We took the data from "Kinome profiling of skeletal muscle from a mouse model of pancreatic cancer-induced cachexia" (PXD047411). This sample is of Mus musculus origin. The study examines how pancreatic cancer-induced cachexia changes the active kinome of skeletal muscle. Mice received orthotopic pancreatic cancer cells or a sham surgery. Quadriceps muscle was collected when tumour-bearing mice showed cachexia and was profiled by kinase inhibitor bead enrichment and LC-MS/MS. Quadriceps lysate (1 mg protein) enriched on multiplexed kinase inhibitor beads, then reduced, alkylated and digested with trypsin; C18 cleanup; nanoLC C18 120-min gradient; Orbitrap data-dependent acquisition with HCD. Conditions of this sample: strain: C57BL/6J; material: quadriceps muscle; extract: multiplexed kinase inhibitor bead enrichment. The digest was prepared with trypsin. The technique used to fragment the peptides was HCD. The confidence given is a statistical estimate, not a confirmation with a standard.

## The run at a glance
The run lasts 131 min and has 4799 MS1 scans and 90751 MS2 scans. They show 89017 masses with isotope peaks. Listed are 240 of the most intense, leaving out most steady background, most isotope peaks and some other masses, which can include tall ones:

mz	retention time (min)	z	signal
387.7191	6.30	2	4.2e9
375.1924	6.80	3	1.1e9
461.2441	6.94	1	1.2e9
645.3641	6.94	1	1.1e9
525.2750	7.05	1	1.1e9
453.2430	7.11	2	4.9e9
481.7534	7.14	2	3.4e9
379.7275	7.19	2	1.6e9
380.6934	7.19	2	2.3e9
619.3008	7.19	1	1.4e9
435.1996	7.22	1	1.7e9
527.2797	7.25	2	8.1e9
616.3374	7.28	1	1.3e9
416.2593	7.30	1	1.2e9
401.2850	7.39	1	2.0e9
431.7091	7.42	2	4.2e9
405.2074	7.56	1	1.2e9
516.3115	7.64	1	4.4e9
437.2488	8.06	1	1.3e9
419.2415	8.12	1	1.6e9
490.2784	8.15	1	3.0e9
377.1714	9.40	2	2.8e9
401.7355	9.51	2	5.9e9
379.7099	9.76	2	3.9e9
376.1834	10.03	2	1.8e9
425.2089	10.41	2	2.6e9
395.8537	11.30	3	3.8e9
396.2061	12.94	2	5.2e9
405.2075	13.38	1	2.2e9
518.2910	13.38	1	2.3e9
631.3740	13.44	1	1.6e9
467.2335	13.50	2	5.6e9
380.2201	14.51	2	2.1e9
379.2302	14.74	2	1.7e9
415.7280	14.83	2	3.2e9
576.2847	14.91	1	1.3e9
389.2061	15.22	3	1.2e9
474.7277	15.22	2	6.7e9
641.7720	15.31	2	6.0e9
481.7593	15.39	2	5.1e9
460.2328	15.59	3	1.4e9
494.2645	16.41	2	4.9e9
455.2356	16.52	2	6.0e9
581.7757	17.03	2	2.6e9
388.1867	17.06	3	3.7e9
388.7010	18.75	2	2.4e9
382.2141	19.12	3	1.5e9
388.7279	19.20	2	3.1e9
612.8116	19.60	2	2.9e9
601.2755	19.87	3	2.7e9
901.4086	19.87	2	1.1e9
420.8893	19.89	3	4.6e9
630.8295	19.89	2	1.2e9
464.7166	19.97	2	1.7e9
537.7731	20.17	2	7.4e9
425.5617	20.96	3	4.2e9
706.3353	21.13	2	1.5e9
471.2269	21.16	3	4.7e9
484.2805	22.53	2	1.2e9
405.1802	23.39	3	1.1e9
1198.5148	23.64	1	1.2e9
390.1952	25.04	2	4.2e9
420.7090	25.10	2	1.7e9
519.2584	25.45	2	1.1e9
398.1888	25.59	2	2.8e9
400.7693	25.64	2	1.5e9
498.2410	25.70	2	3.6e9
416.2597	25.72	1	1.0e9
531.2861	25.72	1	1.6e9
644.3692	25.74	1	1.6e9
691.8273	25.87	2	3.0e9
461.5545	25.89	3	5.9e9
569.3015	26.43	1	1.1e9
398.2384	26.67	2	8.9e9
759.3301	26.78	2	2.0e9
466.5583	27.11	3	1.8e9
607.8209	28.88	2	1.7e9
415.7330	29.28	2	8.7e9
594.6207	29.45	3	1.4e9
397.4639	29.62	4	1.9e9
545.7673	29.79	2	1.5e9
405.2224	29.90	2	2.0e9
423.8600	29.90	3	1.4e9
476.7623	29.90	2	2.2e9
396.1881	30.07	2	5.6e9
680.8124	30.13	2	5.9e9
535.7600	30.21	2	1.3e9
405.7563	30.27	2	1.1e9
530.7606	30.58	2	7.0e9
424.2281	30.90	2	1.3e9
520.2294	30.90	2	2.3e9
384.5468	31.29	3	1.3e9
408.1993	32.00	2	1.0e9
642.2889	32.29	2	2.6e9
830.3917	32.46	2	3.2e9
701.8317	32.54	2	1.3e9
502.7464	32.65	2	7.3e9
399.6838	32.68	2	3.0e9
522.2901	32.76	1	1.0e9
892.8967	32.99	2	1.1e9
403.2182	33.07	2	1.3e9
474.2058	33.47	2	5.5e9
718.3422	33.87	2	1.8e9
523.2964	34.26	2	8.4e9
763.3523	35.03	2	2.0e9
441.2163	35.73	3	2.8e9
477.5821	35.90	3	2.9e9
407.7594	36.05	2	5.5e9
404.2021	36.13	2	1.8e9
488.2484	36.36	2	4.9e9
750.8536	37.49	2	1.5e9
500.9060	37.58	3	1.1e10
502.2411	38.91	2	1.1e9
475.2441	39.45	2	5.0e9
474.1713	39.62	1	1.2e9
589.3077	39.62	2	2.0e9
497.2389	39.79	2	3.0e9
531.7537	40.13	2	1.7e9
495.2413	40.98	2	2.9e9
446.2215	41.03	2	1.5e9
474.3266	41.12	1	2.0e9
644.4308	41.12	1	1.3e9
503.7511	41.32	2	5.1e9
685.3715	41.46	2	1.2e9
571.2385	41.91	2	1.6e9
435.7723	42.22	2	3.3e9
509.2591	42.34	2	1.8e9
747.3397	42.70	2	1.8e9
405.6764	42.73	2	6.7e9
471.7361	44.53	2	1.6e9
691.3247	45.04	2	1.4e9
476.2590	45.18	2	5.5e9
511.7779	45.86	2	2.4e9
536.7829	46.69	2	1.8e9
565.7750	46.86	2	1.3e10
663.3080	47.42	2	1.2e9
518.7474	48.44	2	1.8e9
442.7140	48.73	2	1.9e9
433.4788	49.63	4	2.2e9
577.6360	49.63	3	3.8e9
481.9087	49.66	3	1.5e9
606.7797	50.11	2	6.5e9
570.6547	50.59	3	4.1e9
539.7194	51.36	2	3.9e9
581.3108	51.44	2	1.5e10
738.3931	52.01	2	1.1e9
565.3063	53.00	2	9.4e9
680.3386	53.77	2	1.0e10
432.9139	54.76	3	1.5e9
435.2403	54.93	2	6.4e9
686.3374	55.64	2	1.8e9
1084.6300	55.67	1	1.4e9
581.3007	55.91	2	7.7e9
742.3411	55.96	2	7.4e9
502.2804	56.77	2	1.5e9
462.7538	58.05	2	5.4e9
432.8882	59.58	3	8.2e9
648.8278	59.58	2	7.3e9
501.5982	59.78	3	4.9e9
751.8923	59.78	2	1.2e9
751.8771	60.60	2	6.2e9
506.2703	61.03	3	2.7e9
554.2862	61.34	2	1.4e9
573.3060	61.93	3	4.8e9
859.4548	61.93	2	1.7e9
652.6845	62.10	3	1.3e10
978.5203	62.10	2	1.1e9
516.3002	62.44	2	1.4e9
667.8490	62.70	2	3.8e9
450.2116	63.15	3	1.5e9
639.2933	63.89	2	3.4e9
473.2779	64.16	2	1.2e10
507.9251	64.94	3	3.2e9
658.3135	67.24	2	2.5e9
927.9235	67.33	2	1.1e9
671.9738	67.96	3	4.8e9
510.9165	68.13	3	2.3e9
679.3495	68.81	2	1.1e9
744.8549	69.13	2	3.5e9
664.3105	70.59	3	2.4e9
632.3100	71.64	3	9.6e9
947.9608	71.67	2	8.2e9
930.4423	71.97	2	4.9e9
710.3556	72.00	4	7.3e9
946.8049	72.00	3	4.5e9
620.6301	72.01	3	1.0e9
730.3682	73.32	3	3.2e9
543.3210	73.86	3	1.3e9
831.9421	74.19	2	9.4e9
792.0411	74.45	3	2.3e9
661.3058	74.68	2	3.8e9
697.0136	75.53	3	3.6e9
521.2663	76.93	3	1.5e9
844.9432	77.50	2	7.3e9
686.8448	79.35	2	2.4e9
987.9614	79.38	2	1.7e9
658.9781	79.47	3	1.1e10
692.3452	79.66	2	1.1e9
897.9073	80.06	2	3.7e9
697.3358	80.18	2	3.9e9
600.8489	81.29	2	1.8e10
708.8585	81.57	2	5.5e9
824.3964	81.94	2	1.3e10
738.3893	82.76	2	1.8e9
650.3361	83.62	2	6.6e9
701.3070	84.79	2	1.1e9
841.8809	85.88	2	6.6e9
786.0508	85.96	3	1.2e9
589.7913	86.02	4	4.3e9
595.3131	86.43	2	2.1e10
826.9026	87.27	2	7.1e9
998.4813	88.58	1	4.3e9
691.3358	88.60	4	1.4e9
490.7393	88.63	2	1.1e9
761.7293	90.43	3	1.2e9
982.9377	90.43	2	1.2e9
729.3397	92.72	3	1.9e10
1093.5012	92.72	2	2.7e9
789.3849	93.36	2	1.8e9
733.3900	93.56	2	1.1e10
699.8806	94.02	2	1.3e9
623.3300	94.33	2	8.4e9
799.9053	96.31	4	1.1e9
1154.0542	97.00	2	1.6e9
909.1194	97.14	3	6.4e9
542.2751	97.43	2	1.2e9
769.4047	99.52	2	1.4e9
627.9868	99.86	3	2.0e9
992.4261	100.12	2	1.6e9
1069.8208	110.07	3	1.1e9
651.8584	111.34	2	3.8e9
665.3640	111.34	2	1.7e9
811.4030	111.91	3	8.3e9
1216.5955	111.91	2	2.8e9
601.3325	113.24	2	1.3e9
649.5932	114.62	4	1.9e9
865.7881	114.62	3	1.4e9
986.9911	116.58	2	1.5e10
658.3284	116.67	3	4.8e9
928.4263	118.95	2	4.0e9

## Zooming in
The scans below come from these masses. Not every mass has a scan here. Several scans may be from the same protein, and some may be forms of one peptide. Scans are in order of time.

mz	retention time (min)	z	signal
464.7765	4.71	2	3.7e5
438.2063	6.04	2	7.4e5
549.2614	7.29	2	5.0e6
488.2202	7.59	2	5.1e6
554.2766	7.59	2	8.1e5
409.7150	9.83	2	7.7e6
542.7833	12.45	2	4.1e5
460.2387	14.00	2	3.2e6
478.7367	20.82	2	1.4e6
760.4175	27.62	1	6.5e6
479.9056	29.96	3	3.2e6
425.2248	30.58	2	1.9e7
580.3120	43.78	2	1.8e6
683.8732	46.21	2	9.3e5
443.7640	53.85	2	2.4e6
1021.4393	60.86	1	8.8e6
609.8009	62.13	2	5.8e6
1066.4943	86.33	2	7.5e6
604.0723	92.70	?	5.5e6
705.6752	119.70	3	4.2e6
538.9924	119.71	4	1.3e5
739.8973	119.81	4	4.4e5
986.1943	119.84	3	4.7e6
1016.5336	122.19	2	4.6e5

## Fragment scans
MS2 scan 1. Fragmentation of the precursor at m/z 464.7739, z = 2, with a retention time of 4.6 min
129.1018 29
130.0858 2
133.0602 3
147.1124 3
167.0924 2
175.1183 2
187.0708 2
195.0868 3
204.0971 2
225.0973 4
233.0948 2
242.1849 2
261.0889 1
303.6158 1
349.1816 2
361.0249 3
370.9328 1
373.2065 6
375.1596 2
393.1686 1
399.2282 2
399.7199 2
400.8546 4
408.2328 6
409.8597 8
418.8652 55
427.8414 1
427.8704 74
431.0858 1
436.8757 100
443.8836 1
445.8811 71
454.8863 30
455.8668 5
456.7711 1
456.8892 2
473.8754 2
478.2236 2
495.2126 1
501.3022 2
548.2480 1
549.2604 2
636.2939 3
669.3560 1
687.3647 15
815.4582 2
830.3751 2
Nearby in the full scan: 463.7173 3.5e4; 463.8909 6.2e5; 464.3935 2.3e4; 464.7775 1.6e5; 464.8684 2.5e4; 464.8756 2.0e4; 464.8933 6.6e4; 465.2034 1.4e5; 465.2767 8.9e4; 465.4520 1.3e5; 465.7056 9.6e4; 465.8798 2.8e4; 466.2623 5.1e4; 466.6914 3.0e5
Best candidate: LKGEKPEK (0.90)
From: Triadin (Trdn, E9Q9K5)
Matched peaks: 147.1124 y1; 373.2065 y3; 501.3022 y4; 687.3647 y6; 815.4582 y7; 408.2328 y7^2+; 242.1849 b2; 129.1018 y1-H2O; 130.0858 y1-NH3; 669.3560 y6-H2O; 399.2282 y7-H2O^2+; 399.7199 y7-NH3^2+

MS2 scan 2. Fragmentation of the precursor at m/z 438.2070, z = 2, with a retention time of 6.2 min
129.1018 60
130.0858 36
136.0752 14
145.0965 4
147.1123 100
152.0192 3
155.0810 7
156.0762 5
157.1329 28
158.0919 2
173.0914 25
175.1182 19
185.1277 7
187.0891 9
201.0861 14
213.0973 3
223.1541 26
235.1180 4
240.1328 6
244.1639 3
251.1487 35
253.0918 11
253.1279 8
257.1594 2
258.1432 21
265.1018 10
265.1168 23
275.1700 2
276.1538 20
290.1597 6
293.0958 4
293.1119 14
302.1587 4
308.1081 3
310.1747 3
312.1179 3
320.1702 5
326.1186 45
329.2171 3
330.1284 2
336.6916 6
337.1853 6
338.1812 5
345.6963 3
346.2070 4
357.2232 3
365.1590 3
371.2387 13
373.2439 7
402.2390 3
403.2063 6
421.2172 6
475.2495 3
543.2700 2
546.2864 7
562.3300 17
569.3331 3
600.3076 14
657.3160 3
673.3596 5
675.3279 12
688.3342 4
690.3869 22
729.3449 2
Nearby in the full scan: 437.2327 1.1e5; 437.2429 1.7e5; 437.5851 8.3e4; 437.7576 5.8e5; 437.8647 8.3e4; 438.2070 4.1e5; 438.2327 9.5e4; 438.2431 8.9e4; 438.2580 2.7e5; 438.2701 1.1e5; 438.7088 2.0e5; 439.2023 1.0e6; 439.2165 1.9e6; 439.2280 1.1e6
Best candidate: AEEAEAQK (0.99)
From: Plectin (Plec, Q9QXS1)
Matched peaks: 147.1123 y1; 275.1700 y2; 346.2070 y3; 475.2495 y4; 546.2864 y5; 675.3279 y6; 201.0861 b2; 330.1284 b3; 129.1018 y1-H2O; 130.0858 y1-NH3; 257.1594 y2-H2O; 258.1432 y2-NH3; 657.3160 y6-H2O; 312.1179 b3-H2O; 173.0914 a2

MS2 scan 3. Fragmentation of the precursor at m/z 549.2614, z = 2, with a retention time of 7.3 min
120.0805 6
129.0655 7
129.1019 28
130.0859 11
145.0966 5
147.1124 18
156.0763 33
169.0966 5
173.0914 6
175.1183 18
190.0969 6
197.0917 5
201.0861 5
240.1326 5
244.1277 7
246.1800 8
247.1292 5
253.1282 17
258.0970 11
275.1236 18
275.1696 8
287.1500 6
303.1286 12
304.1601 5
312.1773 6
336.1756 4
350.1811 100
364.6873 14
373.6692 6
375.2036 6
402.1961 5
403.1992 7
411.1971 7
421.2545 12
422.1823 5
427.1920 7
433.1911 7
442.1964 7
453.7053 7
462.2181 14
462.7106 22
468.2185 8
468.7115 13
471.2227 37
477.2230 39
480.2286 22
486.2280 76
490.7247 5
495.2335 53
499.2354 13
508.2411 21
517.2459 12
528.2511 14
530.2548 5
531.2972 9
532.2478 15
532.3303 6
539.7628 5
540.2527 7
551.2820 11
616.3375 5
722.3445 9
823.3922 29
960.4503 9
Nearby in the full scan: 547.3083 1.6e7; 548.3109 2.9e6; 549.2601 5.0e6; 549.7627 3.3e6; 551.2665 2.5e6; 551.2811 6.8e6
Best candidate: HHTAAFEER (0.75); else another sequence or form (0.25)
From: Plectin (Plec, Q9QXS1), if the peptide is right
Matched peaks: 175.1183 y1; 304.1601 y2; 722.3445 y6; 823.3922 y7; 960.4503 y8; 275.1236 b2; 247.1292 a2; 540.2527 prec-H2O^2+; 120.0805 F immonium

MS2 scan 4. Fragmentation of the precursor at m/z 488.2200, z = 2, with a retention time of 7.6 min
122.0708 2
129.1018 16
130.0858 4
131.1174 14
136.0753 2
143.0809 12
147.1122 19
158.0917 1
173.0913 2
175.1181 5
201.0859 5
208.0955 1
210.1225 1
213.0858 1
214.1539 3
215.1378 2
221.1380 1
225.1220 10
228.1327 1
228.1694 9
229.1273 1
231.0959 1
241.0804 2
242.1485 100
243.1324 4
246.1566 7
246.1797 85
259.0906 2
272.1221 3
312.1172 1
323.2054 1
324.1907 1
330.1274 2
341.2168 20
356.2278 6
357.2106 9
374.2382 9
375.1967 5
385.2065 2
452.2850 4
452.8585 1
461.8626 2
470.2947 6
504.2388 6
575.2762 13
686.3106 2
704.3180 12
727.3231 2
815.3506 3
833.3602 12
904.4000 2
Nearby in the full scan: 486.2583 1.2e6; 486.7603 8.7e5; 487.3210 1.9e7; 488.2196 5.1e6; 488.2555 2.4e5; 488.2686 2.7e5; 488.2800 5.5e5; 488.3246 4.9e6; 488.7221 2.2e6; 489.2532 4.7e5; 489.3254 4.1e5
Best candidate: AAEEAEEAR (0.99)
From: Plectin (Plec, Q9QXS1)
Matched peaks: 175.1181 y1; 246.1566 y2; 375.1967 y3; 504.2388 y4; 575.2762 y5; 704.3180 y6; 833.3602 y7; 904.4000 y8; 143.0809 b2; 272.1221 b3; 158.0917 y1-NH3; 229.1273 y2-NH3; 686.3106 y6-H2O; 815.3506 y7-H2O

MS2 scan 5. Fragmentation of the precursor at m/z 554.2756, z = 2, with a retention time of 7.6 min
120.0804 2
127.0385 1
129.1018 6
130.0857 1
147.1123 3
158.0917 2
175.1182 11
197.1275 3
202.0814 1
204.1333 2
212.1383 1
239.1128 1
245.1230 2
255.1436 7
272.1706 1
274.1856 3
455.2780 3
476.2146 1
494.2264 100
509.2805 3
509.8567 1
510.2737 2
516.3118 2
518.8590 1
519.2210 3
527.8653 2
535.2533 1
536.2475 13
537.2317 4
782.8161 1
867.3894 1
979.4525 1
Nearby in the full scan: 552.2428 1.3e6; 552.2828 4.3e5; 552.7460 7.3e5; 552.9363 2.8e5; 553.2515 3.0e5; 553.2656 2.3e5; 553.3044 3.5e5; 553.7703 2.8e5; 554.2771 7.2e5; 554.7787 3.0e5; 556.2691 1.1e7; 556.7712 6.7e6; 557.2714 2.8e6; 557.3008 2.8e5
Best candidate: KSEETTIDGK (0.80); else NSEIKNSMGK (0.05); else another sequence or form (0.15)
The evidence is split between these peptides.
From: Triadin (Trdn, E9Q9K5), if the peptide is right
Matched peaks (first sequence): 147.1123 y1; 204.1333 y2; 979.4525 y9; 129.1018 y1-H2O; 130.0857 y1-NH3

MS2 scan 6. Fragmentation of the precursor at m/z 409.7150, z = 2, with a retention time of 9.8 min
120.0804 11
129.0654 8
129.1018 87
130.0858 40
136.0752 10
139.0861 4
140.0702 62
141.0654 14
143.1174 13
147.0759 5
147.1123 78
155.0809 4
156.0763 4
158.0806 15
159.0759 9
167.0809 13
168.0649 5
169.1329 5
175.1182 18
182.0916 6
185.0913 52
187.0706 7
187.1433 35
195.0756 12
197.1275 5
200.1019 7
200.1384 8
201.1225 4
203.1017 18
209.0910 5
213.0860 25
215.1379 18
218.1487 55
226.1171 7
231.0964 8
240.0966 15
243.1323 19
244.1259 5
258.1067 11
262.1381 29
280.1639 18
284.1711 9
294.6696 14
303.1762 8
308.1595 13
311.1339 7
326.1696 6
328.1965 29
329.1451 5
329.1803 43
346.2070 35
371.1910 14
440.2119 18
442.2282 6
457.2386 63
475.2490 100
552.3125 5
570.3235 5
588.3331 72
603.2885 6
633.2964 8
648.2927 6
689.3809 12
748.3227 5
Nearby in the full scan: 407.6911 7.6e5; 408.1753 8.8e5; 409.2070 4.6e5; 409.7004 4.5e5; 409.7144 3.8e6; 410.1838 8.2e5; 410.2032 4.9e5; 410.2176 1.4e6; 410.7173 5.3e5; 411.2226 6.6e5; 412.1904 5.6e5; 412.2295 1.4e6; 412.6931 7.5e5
Best candidate: ETLEQAK (0.99)
From: Plectin (Plec, Q9QXS1)
Matched peaks: 147.1123 y1; 218.1487 y2; 346.2070 y3; 475.2490 y4; 588.3331 y5; 294.6696 y5^2+; 689.3809 y6; 231.0964 b2; 129.1018 y1-H2O; 130.0858 y1-NH3; 200.1384 y2-H2O; 201.1225 y2-NH3; 328.1965 y3-H2O; 329.1803 y3-NH3; 457.2386 y4-H2O; 570.3235 y5-H2O; 213.0860 b2-H2O; 326.1696 b3-H2O; 203.1017 a2; 187.1433 int. TL-CO; 197.1275 int. TL-H2O; 200.1019 int. QA; 215.1379 int. TL; 240.0966 int. EQ-H2O; 243.1323 int. LE; 258.1067 int. EQ; 311.1339 int. EQA-H2O; 329.1451 int. EQA; 371.1910 int. LEQ; 442.2282 int. LEQA

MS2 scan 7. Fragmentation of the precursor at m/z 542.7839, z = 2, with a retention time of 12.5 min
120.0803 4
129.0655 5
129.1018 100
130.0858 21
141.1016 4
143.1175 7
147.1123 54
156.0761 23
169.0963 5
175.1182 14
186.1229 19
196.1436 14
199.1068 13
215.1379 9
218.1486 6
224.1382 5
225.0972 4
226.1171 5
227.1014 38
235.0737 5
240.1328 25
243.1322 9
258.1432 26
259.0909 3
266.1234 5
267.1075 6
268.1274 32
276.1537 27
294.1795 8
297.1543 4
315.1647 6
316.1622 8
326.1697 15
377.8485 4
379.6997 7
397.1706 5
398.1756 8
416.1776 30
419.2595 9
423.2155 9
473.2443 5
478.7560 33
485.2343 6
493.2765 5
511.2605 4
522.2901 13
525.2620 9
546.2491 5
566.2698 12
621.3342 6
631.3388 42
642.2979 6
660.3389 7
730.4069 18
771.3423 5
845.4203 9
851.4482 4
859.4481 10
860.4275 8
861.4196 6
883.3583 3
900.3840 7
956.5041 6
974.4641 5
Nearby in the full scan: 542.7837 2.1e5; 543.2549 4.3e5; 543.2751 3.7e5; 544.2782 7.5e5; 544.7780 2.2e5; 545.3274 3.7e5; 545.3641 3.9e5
Best candidate: GAPEVPDSGKK (0.99)
From: Triadin (Trdn, E9Q9K5)
Matched peaks: 147.1123 y1; 419.2595 y4; 631.3388 y6; 730.4069 y7; 859.4481 y8; 956.5041 y9; 478.7560 y9^2+; 129.0655 b2; 226.1171 b3; 129.1018 y1-H2O; 130.0858 y1-NH3; 326.1697 int. PEV; 485.2343 int. PDSGK

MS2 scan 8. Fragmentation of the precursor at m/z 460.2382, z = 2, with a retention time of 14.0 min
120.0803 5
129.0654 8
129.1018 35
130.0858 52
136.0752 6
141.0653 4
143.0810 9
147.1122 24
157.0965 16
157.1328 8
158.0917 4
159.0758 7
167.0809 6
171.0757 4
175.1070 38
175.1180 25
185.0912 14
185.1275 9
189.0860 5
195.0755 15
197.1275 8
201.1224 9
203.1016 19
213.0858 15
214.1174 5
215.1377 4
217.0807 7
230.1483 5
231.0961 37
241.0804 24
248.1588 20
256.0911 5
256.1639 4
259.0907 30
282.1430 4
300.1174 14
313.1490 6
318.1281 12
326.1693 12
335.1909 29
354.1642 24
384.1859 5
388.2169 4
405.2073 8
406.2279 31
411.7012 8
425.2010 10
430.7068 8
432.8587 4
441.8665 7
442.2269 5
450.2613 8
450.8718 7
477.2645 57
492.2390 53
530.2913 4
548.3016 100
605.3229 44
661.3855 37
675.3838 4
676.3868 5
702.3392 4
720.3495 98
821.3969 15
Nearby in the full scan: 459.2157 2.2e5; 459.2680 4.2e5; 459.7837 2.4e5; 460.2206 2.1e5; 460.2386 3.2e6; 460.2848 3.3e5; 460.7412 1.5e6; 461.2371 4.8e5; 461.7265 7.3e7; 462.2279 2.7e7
Best candidate: EEIAAASTK (0.99)
From: Triadin (Trdn, E9Q9K5)
Matched peaks: 147.1122 y1; 248.1588 y2; 335.1909 y3; 406.2279 y4; 477.2645 y5; 548.3016 y6; 661.3855 y7; 259.0907 b2; 129.1018 y1-H2O; 130.0858 y1-NH3; 230.1483 y2-H2O; 388.2169 y4-H2O; 530.2913 y6-H2O; 241.0804 b2-H2O; 354.1642 b3-H2O; 425.2010 b4-H2O; 231.0961 a2; 141.0653 int. AS-H2O; 143.0810 int. AA; 157.1328 int. IA-CO; 159.0758 int. AS; 171.0757 int. ST-H2O; 185.1275 int. IA; 189.0860 int. ST; 214.1174 int. AAA; 256.1639 int. IAA

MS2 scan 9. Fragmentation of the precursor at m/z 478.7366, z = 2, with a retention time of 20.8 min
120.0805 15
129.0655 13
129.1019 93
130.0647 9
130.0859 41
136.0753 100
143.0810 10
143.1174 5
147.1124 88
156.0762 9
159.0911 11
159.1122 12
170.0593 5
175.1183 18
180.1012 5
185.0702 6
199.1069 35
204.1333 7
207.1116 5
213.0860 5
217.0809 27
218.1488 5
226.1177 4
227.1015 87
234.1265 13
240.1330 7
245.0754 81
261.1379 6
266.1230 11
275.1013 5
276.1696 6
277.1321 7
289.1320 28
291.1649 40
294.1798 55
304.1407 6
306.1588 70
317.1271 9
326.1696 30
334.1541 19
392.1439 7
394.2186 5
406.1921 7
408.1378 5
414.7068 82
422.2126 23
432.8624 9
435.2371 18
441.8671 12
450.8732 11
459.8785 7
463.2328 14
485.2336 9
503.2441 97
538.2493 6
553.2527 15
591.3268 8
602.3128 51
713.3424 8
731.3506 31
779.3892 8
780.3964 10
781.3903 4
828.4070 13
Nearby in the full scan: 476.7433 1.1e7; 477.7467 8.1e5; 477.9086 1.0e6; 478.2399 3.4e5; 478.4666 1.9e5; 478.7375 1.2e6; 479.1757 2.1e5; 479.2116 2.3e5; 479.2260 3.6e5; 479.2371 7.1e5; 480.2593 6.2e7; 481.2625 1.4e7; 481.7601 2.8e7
Against scan 7, the neutral mass is about 128.09 Da lighter. The peaks in common include that scan's b2, b3 and y1. Moved by the same mass: scan 7's y4 to 291.1649 (y3 here), y6 to 503.2441 (y5 here), y7 to 602.3128 (y6 here), y8 to 731.3506 (y7 here), y9 to 828.4070 (y8 here).
Best candidate: GAPEVPDSGK (0.99)
From: Triadin (Trdn, E9Q9K5)
Matched peaks: 147.1124 y1; 204.1333 y2; 291.1649 y3; 406.1921 y4; 503.2441 y5; 602.3128 y6; 731.3506 y7; 828.4070 y8; 414.7068 y8^2+; 129.0655 b2; 226.1177 b3; 129.1019 y1-H2O; 130.0859 y1-NH3; 485.2336 y5-H2O; 713.3424 y7-H2O; 326.1696 int. PEV; 538.2493 int. PEVPD

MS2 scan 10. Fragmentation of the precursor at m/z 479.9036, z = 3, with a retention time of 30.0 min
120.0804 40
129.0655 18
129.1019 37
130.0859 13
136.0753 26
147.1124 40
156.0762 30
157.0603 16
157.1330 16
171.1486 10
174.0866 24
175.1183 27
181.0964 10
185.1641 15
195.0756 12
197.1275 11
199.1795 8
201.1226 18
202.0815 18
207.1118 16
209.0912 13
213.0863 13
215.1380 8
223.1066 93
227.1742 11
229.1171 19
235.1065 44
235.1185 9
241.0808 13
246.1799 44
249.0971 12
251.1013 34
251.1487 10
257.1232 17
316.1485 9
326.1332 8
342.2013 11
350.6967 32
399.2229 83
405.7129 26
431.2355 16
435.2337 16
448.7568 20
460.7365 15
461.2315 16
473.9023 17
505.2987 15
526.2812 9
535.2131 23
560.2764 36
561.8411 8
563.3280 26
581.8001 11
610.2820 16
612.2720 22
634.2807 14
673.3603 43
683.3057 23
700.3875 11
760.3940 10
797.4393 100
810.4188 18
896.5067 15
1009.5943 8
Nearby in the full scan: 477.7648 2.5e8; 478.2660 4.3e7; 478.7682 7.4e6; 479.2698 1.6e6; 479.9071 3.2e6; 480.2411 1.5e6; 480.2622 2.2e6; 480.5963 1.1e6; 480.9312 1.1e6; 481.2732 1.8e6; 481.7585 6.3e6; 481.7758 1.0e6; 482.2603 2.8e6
Best candidate: QEELQHLEQQR (0.99)
From: Plectin (Plec, Q9QXS1)
Matched peaks: 175.1183 y1; 431.2355 y3; 560.2764 y4; 673.3603 y5; 810.4188 y6; 405.7129 y6^2+; 526.2812 y8^2+; 460.7365 y7-H2O^2+; 461.2315 y7-NH3^2+; 581.8001 y9-H2O^2+; 241.0808 b2-NH3; 610.2820 b5-H2O; 473.9023 prec-H2O^3+
Further peaks fit a co-eluting peptide: NSDIIVPHKYPR, 3+, precursor 480.26. Ions: 202.0815 b2; 435.2337 y3; 563.3280 y4; 700.3875 y5; 797.4393 y6; 896.5067 y7; 1009.5943 y8

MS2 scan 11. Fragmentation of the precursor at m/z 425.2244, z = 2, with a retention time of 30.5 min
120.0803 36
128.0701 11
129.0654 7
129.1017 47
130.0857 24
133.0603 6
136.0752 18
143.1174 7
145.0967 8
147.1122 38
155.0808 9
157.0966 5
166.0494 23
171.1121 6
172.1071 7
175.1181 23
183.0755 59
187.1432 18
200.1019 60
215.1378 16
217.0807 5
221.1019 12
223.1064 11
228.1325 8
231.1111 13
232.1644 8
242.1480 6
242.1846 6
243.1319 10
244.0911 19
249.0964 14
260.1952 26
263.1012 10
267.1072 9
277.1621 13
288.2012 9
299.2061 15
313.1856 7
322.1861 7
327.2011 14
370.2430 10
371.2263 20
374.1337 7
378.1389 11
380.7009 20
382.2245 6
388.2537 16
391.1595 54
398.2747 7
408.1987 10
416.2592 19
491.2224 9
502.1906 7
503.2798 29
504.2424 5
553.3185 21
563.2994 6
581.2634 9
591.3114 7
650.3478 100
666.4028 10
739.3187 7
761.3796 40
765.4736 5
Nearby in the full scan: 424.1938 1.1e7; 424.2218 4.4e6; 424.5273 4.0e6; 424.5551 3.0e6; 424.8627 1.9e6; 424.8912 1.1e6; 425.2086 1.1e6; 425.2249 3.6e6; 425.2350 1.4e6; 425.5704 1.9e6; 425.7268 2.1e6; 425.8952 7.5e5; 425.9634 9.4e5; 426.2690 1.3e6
Best candidate: AQFDQLK (0.99)
From: Plectin (Plec, Q9QXS1)
Matched peaks: 147.1122 y1; 260.1952 y2; 388.2537 y3; 503.2798 y4; 650.3478 y5; 200.1019 b2; 129.1017 y1-H2O; 130.0857 y1-NH3; 242.1846 y2-H2O; 370.2430 y3-H2O; 371.2263 y3-NH3; 761.3796 y6-NH3; 380.7009 y6-H2O^2+; 183.0755 b2-NH3; 172.1071 a2; 242.1480 int. QL; 244.0911 int. DQ; 263.1012 int. FD; 391.1595 int. QFD; 504.2424 int. FDQL; 120.0803 F immonium

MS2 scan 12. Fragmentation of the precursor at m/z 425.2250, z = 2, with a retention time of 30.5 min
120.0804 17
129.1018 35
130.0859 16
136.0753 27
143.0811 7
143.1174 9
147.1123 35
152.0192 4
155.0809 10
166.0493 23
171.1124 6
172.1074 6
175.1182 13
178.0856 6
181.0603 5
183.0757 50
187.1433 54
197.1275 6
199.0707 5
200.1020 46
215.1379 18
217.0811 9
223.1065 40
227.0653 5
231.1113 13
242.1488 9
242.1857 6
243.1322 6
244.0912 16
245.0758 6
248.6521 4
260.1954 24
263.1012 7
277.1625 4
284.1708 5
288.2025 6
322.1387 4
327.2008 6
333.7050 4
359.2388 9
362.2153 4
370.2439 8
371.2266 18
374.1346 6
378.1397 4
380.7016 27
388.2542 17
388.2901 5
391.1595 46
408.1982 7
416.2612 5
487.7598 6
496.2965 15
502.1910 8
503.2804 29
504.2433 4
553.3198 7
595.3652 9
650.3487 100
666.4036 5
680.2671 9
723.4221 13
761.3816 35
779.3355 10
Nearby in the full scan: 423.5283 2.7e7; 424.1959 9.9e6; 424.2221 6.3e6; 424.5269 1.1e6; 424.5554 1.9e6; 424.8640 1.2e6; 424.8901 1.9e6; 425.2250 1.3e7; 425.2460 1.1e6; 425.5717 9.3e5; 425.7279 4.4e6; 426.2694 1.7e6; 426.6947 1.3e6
Same precursor as scan 11 and at about the same time. Shared peaks include that scan's b2, y1, y2, y3, y4 and y5.
Best candidate: AQFDQLK (0.99)
From: Plectin (Plec, Q9QXS1)
Matched peaks: 147.1123 y1; 260.1954 y2; 388.2542 y3; 503.2804 y4; 650.3487 y5; 200.1020 b2; 129.1018 y1-H2O; 130.0859 y1-NH3; 242.1857 y2-H2O; 370.2439 y3-H2O; 371.2266 y3-NH3; 761.3816 y6-NH3; 380.7016 y6-H2O^2+; 183.0757 b2-NH3; 172.1074 a2; 242.1488 int. QL; 244.0912 int. DQ; 263.1012 int. FD; 391.1595 int. QFD; 504.2433 int. FDQL; 120.0804 F immonium

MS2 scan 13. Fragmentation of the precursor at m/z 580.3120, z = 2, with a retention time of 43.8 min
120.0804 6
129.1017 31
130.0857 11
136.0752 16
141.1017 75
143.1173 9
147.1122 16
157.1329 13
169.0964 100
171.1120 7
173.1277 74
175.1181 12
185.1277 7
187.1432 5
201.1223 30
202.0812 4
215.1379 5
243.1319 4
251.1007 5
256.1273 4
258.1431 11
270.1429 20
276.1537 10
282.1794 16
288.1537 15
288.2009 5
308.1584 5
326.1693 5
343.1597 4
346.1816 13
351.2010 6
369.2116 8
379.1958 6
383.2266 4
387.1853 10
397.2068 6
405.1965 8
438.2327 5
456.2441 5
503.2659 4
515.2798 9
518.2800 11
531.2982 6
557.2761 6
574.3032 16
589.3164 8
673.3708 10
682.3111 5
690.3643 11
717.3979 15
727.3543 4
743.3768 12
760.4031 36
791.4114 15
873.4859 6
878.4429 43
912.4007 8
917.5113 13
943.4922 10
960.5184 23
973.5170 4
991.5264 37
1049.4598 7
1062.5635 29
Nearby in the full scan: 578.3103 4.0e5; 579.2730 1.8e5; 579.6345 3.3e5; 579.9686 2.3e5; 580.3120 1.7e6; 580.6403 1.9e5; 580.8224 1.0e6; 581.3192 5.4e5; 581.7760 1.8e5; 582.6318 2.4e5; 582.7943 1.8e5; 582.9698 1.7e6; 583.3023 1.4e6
Best candidate: PALSTTALEEK (0.99)
From: Triadin (Trdn, E9Q9K5)
Matched peaks: 147.1122 y1; 276.1537 y2; 405.1965 y3; 518.2800 y4; 589.3164 y5; 690.3643 y6; 791.4114 y7; 878.4429 y8; 991.5264 y9; 1062.5635 y10; 169.0964 b2; 282.1794 b3; 369.2116 b4; 129.1017 y1-H2O; 130.0857 y1-NH3; 258.1431 y2-H2O; 387.1853 y3-H2O; 973.5170 y9-H2O; 351.2010 b4-H2O; 141.1017 a2; 157.1329 int. AL-CO; 173.1277 int. LS-CO; 185.1277 int. AL; 201.1223 int. LS; 215.1379 int. LE-CO; 243.1319 int. LE

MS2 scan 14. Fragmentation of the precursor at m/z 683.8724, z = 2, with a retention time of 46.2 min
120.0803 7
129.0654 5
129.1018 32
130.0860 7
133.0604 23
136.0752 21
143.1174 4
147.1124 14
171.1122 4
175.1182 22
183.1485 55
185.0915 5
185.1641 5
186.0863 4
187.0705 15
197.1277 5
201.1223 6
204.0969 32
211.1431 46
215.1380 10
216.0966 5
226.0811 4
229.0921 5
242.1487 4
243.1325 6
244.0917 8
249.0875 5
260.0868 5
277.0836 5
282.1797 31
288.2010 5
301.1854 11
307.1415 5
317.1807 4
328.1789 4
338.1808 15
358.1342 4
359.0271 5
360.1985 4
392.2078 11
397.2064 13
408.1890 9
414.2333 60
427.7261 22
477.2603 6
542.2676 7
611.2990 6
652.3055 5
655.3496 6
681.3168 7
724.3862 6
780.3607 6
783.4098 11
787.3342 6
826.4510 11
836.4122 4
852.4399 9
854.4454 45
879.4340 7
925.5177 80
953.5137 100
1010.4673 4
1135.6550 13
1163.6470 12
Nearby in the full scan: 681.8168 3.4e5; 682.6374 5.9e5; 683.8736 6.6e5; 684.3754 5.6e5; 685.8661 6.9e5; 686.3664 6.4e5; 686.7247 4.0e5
Best candidate: RQEQIQAVPIAN (0.99)
From: Plectin (Plec, Q9QXS1)
Matched peaks: 133.0604 y1; 204.0969 y2; 317.1807 y3; 414.2333 y4; 542.2676 b4; 655.3496 b5; 783.4098 b6; 392.2078 b6^2+; 854.4454 b7; 427.7261 b7^2+; 953.5137 b8; 477.2603 b8^2+; 1163.6470 b10; 186.0863 y2-H2O; 187.0705 y2-NH3; 397.2064 y4-NH3; 826.4510 a7; 925.5177 a8; 1135.6550 a10; 282.1797 int. PIA

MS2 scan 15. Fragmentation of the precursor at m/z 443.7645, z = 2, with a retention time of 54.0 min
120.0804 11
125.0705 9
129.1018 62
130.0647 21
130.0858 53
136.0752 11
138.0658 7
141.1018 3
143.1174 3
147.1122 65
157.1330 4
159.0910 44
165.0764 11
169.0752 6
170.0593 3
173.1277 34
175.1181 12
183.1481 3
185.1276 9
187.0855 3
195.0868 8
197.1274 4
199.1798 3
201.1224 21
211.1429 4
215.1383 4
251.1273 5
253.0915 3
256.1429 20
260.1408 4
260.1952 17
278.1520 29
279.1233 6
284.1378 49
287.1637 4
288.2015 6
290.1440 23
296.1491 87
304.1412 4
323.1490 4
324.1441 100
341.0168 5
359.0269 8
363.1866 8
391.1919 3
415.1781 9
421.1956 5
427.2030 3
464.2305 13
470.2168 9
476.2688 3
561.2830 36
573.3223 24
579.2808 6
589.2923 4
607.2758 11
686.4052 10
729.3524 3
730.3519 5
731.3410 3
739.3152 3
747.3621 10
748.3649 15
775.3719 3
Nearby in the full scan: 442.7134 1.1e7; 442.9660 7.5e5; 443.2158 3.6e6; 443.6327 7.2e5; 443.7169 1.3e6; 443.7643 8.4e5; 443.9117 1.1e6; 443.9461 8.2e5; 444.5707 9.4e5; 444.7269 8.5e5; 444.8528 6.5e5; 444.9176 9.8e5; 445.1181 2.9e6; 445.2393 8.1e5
Best candidate: SLLPLSEK (0.90); else LSLPTDLK (0.05)
The evidence is split between these peptides.
From: Plectin (Plec, Q9QXS1)
Matched peaks (first sequence): 147.1122 y1; 363.1866 y3; 476.2688 y4; 573.3223 y5; 287.1637 y5^2+; 686.4052 y6; 201.1224 b2; 129.1018 y1-H2O; 130.0858 y1-NH3; 173.1277 a2

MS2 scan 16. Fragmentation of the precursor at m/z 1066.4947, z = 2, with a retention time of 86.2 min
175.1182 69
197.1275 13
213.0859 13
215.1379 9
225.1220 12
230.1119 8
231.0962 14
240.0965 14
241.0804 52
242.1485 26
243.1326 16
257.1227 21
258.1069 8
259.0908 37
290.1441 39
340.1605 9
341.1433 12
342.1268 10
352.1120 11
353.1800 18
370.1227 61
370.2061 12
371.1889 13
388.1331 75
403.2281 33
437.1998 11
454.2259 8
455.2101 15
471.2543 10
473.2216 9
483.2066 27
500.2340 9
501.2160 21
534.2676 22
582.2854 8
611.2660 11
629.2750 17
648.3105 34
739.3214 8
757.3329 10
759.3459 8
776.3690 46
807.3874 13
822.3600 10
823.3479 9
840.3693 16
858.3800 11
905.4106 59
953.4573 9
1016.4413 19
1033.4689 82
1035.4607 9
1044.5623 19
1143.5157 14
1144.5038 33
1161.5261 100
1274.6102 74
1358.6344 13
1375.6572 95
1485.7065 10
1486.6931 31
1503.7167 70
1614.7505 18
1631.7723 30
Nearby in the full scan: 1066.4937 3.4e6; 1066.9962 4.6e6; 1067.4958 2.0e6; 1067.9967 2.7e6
Best candidate: EEELQQTLQQEQNMLDR (0.99)
From: Plectin (Plec, Q9QXS1)
Matched peaks: 175.1182 y1; 290.1441 y2; 403.2281 y3; 534.2676 y4; 648.3105 y5; 776.3690 y6; 905.4106 y7; 1033.4689 y8; 1161.5261 y9; 1274.6102 y10; 1375.6572 y11; 1503.7167 y12; 1631.7723 y13; 259.0908 b2; 388.1331 b3; 501.2160 b4; 629.2750 b5; 757.3329 b6; 858.3800 b7; 759.3459 y6-NH3; 1016.4413 y8-NH3; 1143.5157 y9-H2O; 1144.5038 y9-NH3; 1358.6344 y11-NH3; 1485.7065 y12-H2O; 1486.6931 y12-NH3; 1614.7505 y13-NH3; 807.3874 y13-H2O^2+; 241.0804 b2-H2O; 370.1227 b3-H2O; 483.2066 b4-H2O; 611.2660 b5-H2O; 739.3214 b6-H2O; 840.3693 b7-H2O; 953.4573 b8-H2O; 231.0962 a2; 473.2216 a4; 197.1275 int. TL-H2O; 215.1379 int. TL; 225.1220 int. EL-H2O; 230.1119 int. QT; 240.0965 int. QE-H2O; 242.1485 int. LQ; 243.1326 int. EL; 257.1227 int. QQ; 258.1069 int. QE; 353.1800 int. ELQ-H2O; 370.2061 int. LQQ; 371.1889 int. ELQ; 471.2543 int. LQQT; 500.2340 int. EELQ

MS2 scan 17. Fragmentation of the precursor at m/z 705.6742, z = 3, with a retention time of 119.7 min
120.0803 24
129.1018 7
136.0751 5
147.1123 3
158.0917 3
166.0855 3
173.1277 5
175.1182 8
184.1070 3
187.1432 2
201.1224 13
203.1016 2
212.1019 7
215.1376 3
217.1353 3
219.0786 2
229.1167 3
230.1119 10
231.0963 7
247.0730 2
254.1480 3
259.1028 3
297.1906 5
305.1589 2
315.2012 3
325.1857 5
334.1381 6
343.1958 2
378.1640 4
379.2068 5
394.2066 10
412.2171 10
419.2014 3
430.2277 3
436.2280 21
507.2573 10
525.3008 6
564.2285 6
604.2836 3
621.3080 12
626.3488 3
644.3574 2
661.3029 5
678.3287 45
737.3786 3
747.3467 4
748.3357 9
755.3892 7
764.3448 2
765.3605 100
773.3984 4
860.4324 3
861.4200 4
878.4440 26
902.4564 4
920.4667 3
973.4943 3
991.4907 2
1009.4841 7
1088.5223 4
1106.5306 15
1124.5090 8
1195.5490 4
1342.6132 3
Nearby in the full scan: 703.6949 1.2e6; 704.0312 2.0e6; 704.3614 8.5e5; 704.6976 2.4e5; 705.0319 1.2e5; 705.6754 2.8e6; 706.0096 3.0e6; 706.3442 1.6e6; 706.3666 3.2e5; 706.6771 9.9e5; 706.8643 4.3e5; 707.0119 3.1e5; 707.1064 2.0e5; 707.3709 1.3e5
Best candidate: AGTLSITEFADMLSGNAGGFR (0.99)
From: Plectin (Plec, Q9QXS1)
Matched peaks: 175.1182 y1; 379.2068 y3; 436.2280 y4; 621.3080 y6; 678.3287 y7; 765.3605 y8; 878.4440 y9; 1009.4841 y10; 1124.5090 y11; 1195.5490 y12; 1342.6132 y13; 230.1119 b3; 343.1958 b4; 430.2277 b5; 644.3574 b7; 773.3984 b8; 920.4667 b9; 1106.5306 b11; 158.0917 y1-NH3; 305.1589 y2-NH3; 419.2014 y4-NH3; 604.2836 y6-NH3; 661.3029 y7-NH3; 747.3467 y8-H2O; 748.3357 y8-NH3; 860.4324 y9-H2O; 861.4200 y9-NH3; 212.1019 b3-H2O; 325.1857 b4-H2O; 412.2171 b5-H2O; 525.3008 b6-H2O; 626.3488 b7-H2O; 755.3892 b8-H2O; 902.4564 b9-H2O; 973.4943 b10-H2O; 1088.5223 b11-H2O; 315.2012 a4; 173.1277 int. LS-CO; 187.1432 int. TL-CO; 201.1224 int. LS; 203.1016 int. TE-CO; 215.1376 int. TL; 219.0786 int. DM-CO; 231.0963 int. TE; 247.0730 int. DM; 259.1028 int. SGN; 334.1381 int. FAD; 378.1640 int. TEF; 120.0803 F immonium

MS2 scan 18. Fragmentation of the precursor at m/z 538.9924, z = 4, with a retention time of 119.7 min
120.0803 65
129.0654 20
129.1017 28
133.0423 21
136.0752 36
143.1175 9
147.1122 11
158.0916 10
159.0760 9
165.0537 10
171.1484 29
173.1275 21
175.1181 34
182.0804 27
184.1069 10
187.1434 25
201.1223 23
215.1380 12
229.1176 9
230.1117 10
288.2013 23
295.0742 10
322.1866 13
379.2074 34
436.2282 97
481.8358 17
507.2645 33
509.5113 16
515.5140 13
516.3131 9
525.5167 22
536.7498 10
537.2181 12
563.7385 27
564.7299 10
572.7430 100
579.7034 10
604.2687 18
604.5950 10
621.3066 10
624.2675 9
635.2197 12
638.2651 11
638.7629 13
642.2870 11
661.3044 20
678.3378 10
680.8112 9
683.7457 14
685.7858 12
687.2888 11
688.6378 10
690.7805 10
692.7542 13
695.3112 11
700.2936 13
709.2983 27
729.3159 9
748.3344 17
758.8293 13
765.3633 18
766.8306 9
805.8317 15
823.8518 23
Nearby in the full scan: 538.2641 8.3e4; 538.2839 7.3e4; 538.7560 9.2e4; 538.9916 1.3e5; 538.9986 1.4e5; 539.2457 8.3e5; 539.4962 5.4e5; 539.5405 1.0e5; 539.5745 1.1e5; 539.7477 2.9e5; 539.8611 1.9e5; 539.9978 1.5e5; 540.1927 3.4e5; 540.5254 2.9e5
Against scan 17, the neutral mass is about 37.94 Da heavier. Shared peaks include scan 17's b3, y1, y3, y4, y6 and y8.
Best candidate: AGTLSITEFADMLSGNAGGFR plus a calcium ion in place of two protons (+37.947 Da), site not determined (0.90)
From: Plectin (Plec, Q9QXS1)
Matched peaks: 175.1181 y1; 322.1866 y2; 379.2074 y3; 436.2282 y4; 507.2645 y5; 621.3066 y6; 765.3633 y8; 690.7805 y13^2+; 805.8317 y15^2+; 129.0654 b2; 230.1117 b3; 158.0916 y1-NH3; 661.3044 y7-NH3; 748.3344 y8-NH3; 120.0803 F immonium

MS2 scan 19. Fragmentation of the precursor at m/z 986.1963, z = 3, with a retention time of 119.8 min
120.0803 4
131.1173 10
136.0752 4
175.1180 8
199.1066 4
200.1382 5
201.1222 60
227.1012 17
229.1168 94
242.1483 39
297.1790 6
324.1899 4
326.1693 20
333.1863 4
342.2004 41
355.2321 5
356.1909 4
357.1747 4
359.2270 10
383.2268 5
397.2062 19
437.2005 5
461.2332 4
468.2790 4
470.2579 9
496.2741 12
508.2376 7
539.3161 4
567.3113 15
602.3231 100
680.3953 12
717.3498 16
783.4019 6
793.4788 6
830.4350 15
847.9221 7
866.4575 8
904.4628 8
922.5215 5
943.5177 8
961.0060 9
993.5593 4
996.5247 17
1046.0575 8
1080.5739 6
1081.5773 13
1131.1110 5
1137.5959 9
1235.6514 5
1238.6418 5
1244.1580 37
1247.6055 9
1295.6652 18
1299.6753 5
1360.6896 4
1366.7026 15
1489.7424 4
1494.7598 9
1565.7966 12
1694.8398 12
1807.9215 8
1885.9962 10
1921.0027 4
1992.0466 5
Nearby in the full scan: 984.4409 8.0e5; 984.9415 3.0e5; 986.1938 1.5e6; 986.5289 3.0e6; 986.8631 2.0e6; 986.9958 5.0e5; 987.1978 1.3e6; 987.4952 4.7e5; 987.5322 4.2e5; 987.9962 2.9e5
Best candidate: DLLQPEVAVALLEAQAGTGHIIDPATSAR (0.99)
From: Plectin (Plec, Q9QXS1)
Matched peaks: 175.1180 y1; 333.1863 y3; 602.3231 y6; 717.3498 y7; 830.4350 y8; 943.5177 y9; 1080.5739 y10; 1137.5959 y11; 1238.6418 y12; 1295.6652 y13; 1366.7026 y14; 1494.7598 y15; 1565.7966 y16; 783.4019 y16^2+; 1694.8398 y17; 847.9221 y17^2+; 1807.9215 y18; 904.4628 y18^2+; 1921.0027 y19; 961.0060 y19^2+; 1992.0466 y20; 996.5247 y20^2+; 1046.0575 y21^2+; 1081.5773 y22^2+; 1131.1110 y23^2+; 1244.1580 y25^2+; 229.1168 b2; 342.2004 b3; 470.2579 b4; 567.3113 b5; 866.4575 b8; 1235.6514 y25-NH3^2+; 1299.6753 y26-NH3^2+; 324.1899 b3-H2O; 201.1222 a2; 539.3161 a5; 199.1066 int. PE-CO; 227.1012 int. PE; 242.1483 int. LQ; 326.1693 int. PEV; 355.2321 int. LLQ; 357.1747 int. PATS; 397.2062 int. PEVA; 496.2741 int. PEVAV
Further peaks fit a co-eluting peptide: NLQQEISDLTEQIAEGGK, 2+, precursor 986.99. Ions: 356.1909 b3; 461.2332 y5; 1247.6055 y12; 1360.6896 y13

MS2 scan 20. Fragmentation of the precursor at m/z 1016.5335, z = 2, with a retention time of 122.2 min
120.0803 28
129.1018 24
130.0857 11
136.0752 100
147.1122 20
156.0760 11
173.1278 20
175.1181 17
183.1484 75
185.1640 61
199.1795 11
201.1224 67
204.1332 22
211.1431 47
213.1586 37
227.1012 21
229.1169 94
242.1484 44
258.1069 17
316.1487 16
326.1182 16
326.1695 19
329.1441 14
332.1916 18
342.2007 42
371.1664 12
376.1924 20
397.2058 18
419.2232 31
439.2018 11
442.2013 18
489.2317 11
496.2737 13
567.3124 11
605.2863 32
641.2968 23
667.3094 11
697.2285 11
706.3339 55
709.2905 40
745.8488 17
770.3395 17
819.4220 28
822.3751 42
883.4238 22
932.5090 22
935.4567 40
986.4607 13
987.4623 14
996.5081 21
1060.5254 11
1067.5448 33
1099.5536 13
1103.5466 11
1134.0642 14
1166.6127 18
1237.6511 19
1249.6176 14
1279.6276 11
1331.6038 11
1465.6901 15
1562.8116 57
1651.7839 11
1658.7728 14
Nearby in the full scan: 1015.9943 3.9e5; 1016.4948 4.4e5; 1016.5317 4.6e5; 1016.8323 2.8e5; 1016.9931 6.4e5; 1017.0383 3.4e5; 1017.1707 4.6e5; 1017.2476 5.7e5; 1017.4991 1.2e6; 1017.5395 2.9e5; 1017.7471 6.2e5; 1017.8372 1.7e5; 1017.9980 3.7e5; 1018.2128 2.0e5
Against scan 19, this peptide measures about 924.51 Da lighter. Shared peaks include scan 19's b2, b3 and b5. Shifted by that mass: scan 19's y16 to 641.2968 (y7 here), y17 to 770.3395 (y8 here), y18 to 883.4238 (y9 here), y19 to 996.5081 (y10 here), y20 to 1067.5448 (y11 here).
Best candidate: DLLQPEVAVALLEAQAGTGH (0.99)
From: Plectin (Plec, Q9QXS1)
Matched peaks: 156.0760 y1; 371.1664 y4; 442.2013 y5; 641.2968 y7; 770.3395 y8; 883.4238 y9; 996.5081 y10; 1067.5448 y11; 1166.6127 y12; 1237.6511 y13; 1562.8116 y16; 229.1169 b2; 342.2007 b3; 567.3124 b5; 201.1224 a2; 242.1484 int. AVA; 326.1695 int. PEV; 329.1441 int. EAQ; 397.2058 int. PEVA; 496.2737 int. PEVAV

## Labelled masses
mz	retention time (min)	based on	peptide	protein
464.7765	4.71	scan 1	LKGEKPEK	Trdn
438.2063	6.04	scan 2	AEEAEAQK	Plec
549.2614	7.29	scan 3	HHTAAFEER (uncertain)	Plec, if the peptide is right
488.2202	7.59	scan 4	AAEEAEEAR	Plec
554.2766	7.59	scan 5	KSEETTIDGK (uncertain)	Trdn, if the peptide is right
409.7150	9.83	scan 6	ETLEQAK	Plec
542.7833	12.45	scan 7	GAPEVPDSGKK	Trdn
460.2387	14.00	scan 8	EEIAAASTK	Trdn
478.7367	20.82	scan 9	GAPEVPDSGK	Trdn
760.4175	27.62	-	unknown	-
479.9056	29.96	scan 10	QEELQHLEQQR	Plec
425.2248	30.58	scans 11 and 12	AQFDQLK	Plec
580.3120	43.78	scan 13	PALSTTALEEK	Trdn
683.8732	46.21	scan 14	RQEQIQAVPIAN	Plec
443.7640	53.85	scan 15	SLLPLSEK	Plec
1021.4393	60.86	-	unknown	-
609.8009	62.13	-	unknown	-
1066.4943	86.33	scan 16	EEELQQTLQQEQNMLDR	Plec
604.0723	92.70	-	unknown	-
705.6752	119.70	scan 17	AGTLSITEFADMLSGNAGGFR	Plec
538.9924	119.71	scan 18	AGTLSITEFADMLSGNAGGFR plus a calcium ion in place of two protons (+37.947 Da), site not determined	Plec
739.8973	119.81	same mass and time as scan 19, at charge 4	DLLQPEVAVALLEAQAGTGHIIDPATSAR	Plec
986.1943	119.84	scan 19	DLLQPEVAVALLEAQAGTGHIIDPATSAR	Plec
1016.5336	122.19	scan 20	DLLQPEVAVALLEAQAGTGH	Plec

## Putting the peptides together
- Scans 1, 7, 8, 9 and 13: 5 peptides of Triadin (Trdn, E9Q9K5). These scans cover residues 175-182, 298-308, 425-433 and 552-562 of its 693 residues. Scan 5 may belong here too.
- Scans 2, 4, 6, 10, 11, 12, 14, 15, 16, 17, 18, 19 and 20: 11 peptides of Plectin (Plec, Q9QXS1). These scans cover residues 1374-1385, 1627-1634, 2207-2223, 2234-2242, 2715-2725, 3191-3219, 3352-3359, 3376-3382, 3470-3476 and 4368-4388 of its 4691 residues. Scan 3 may belong here too.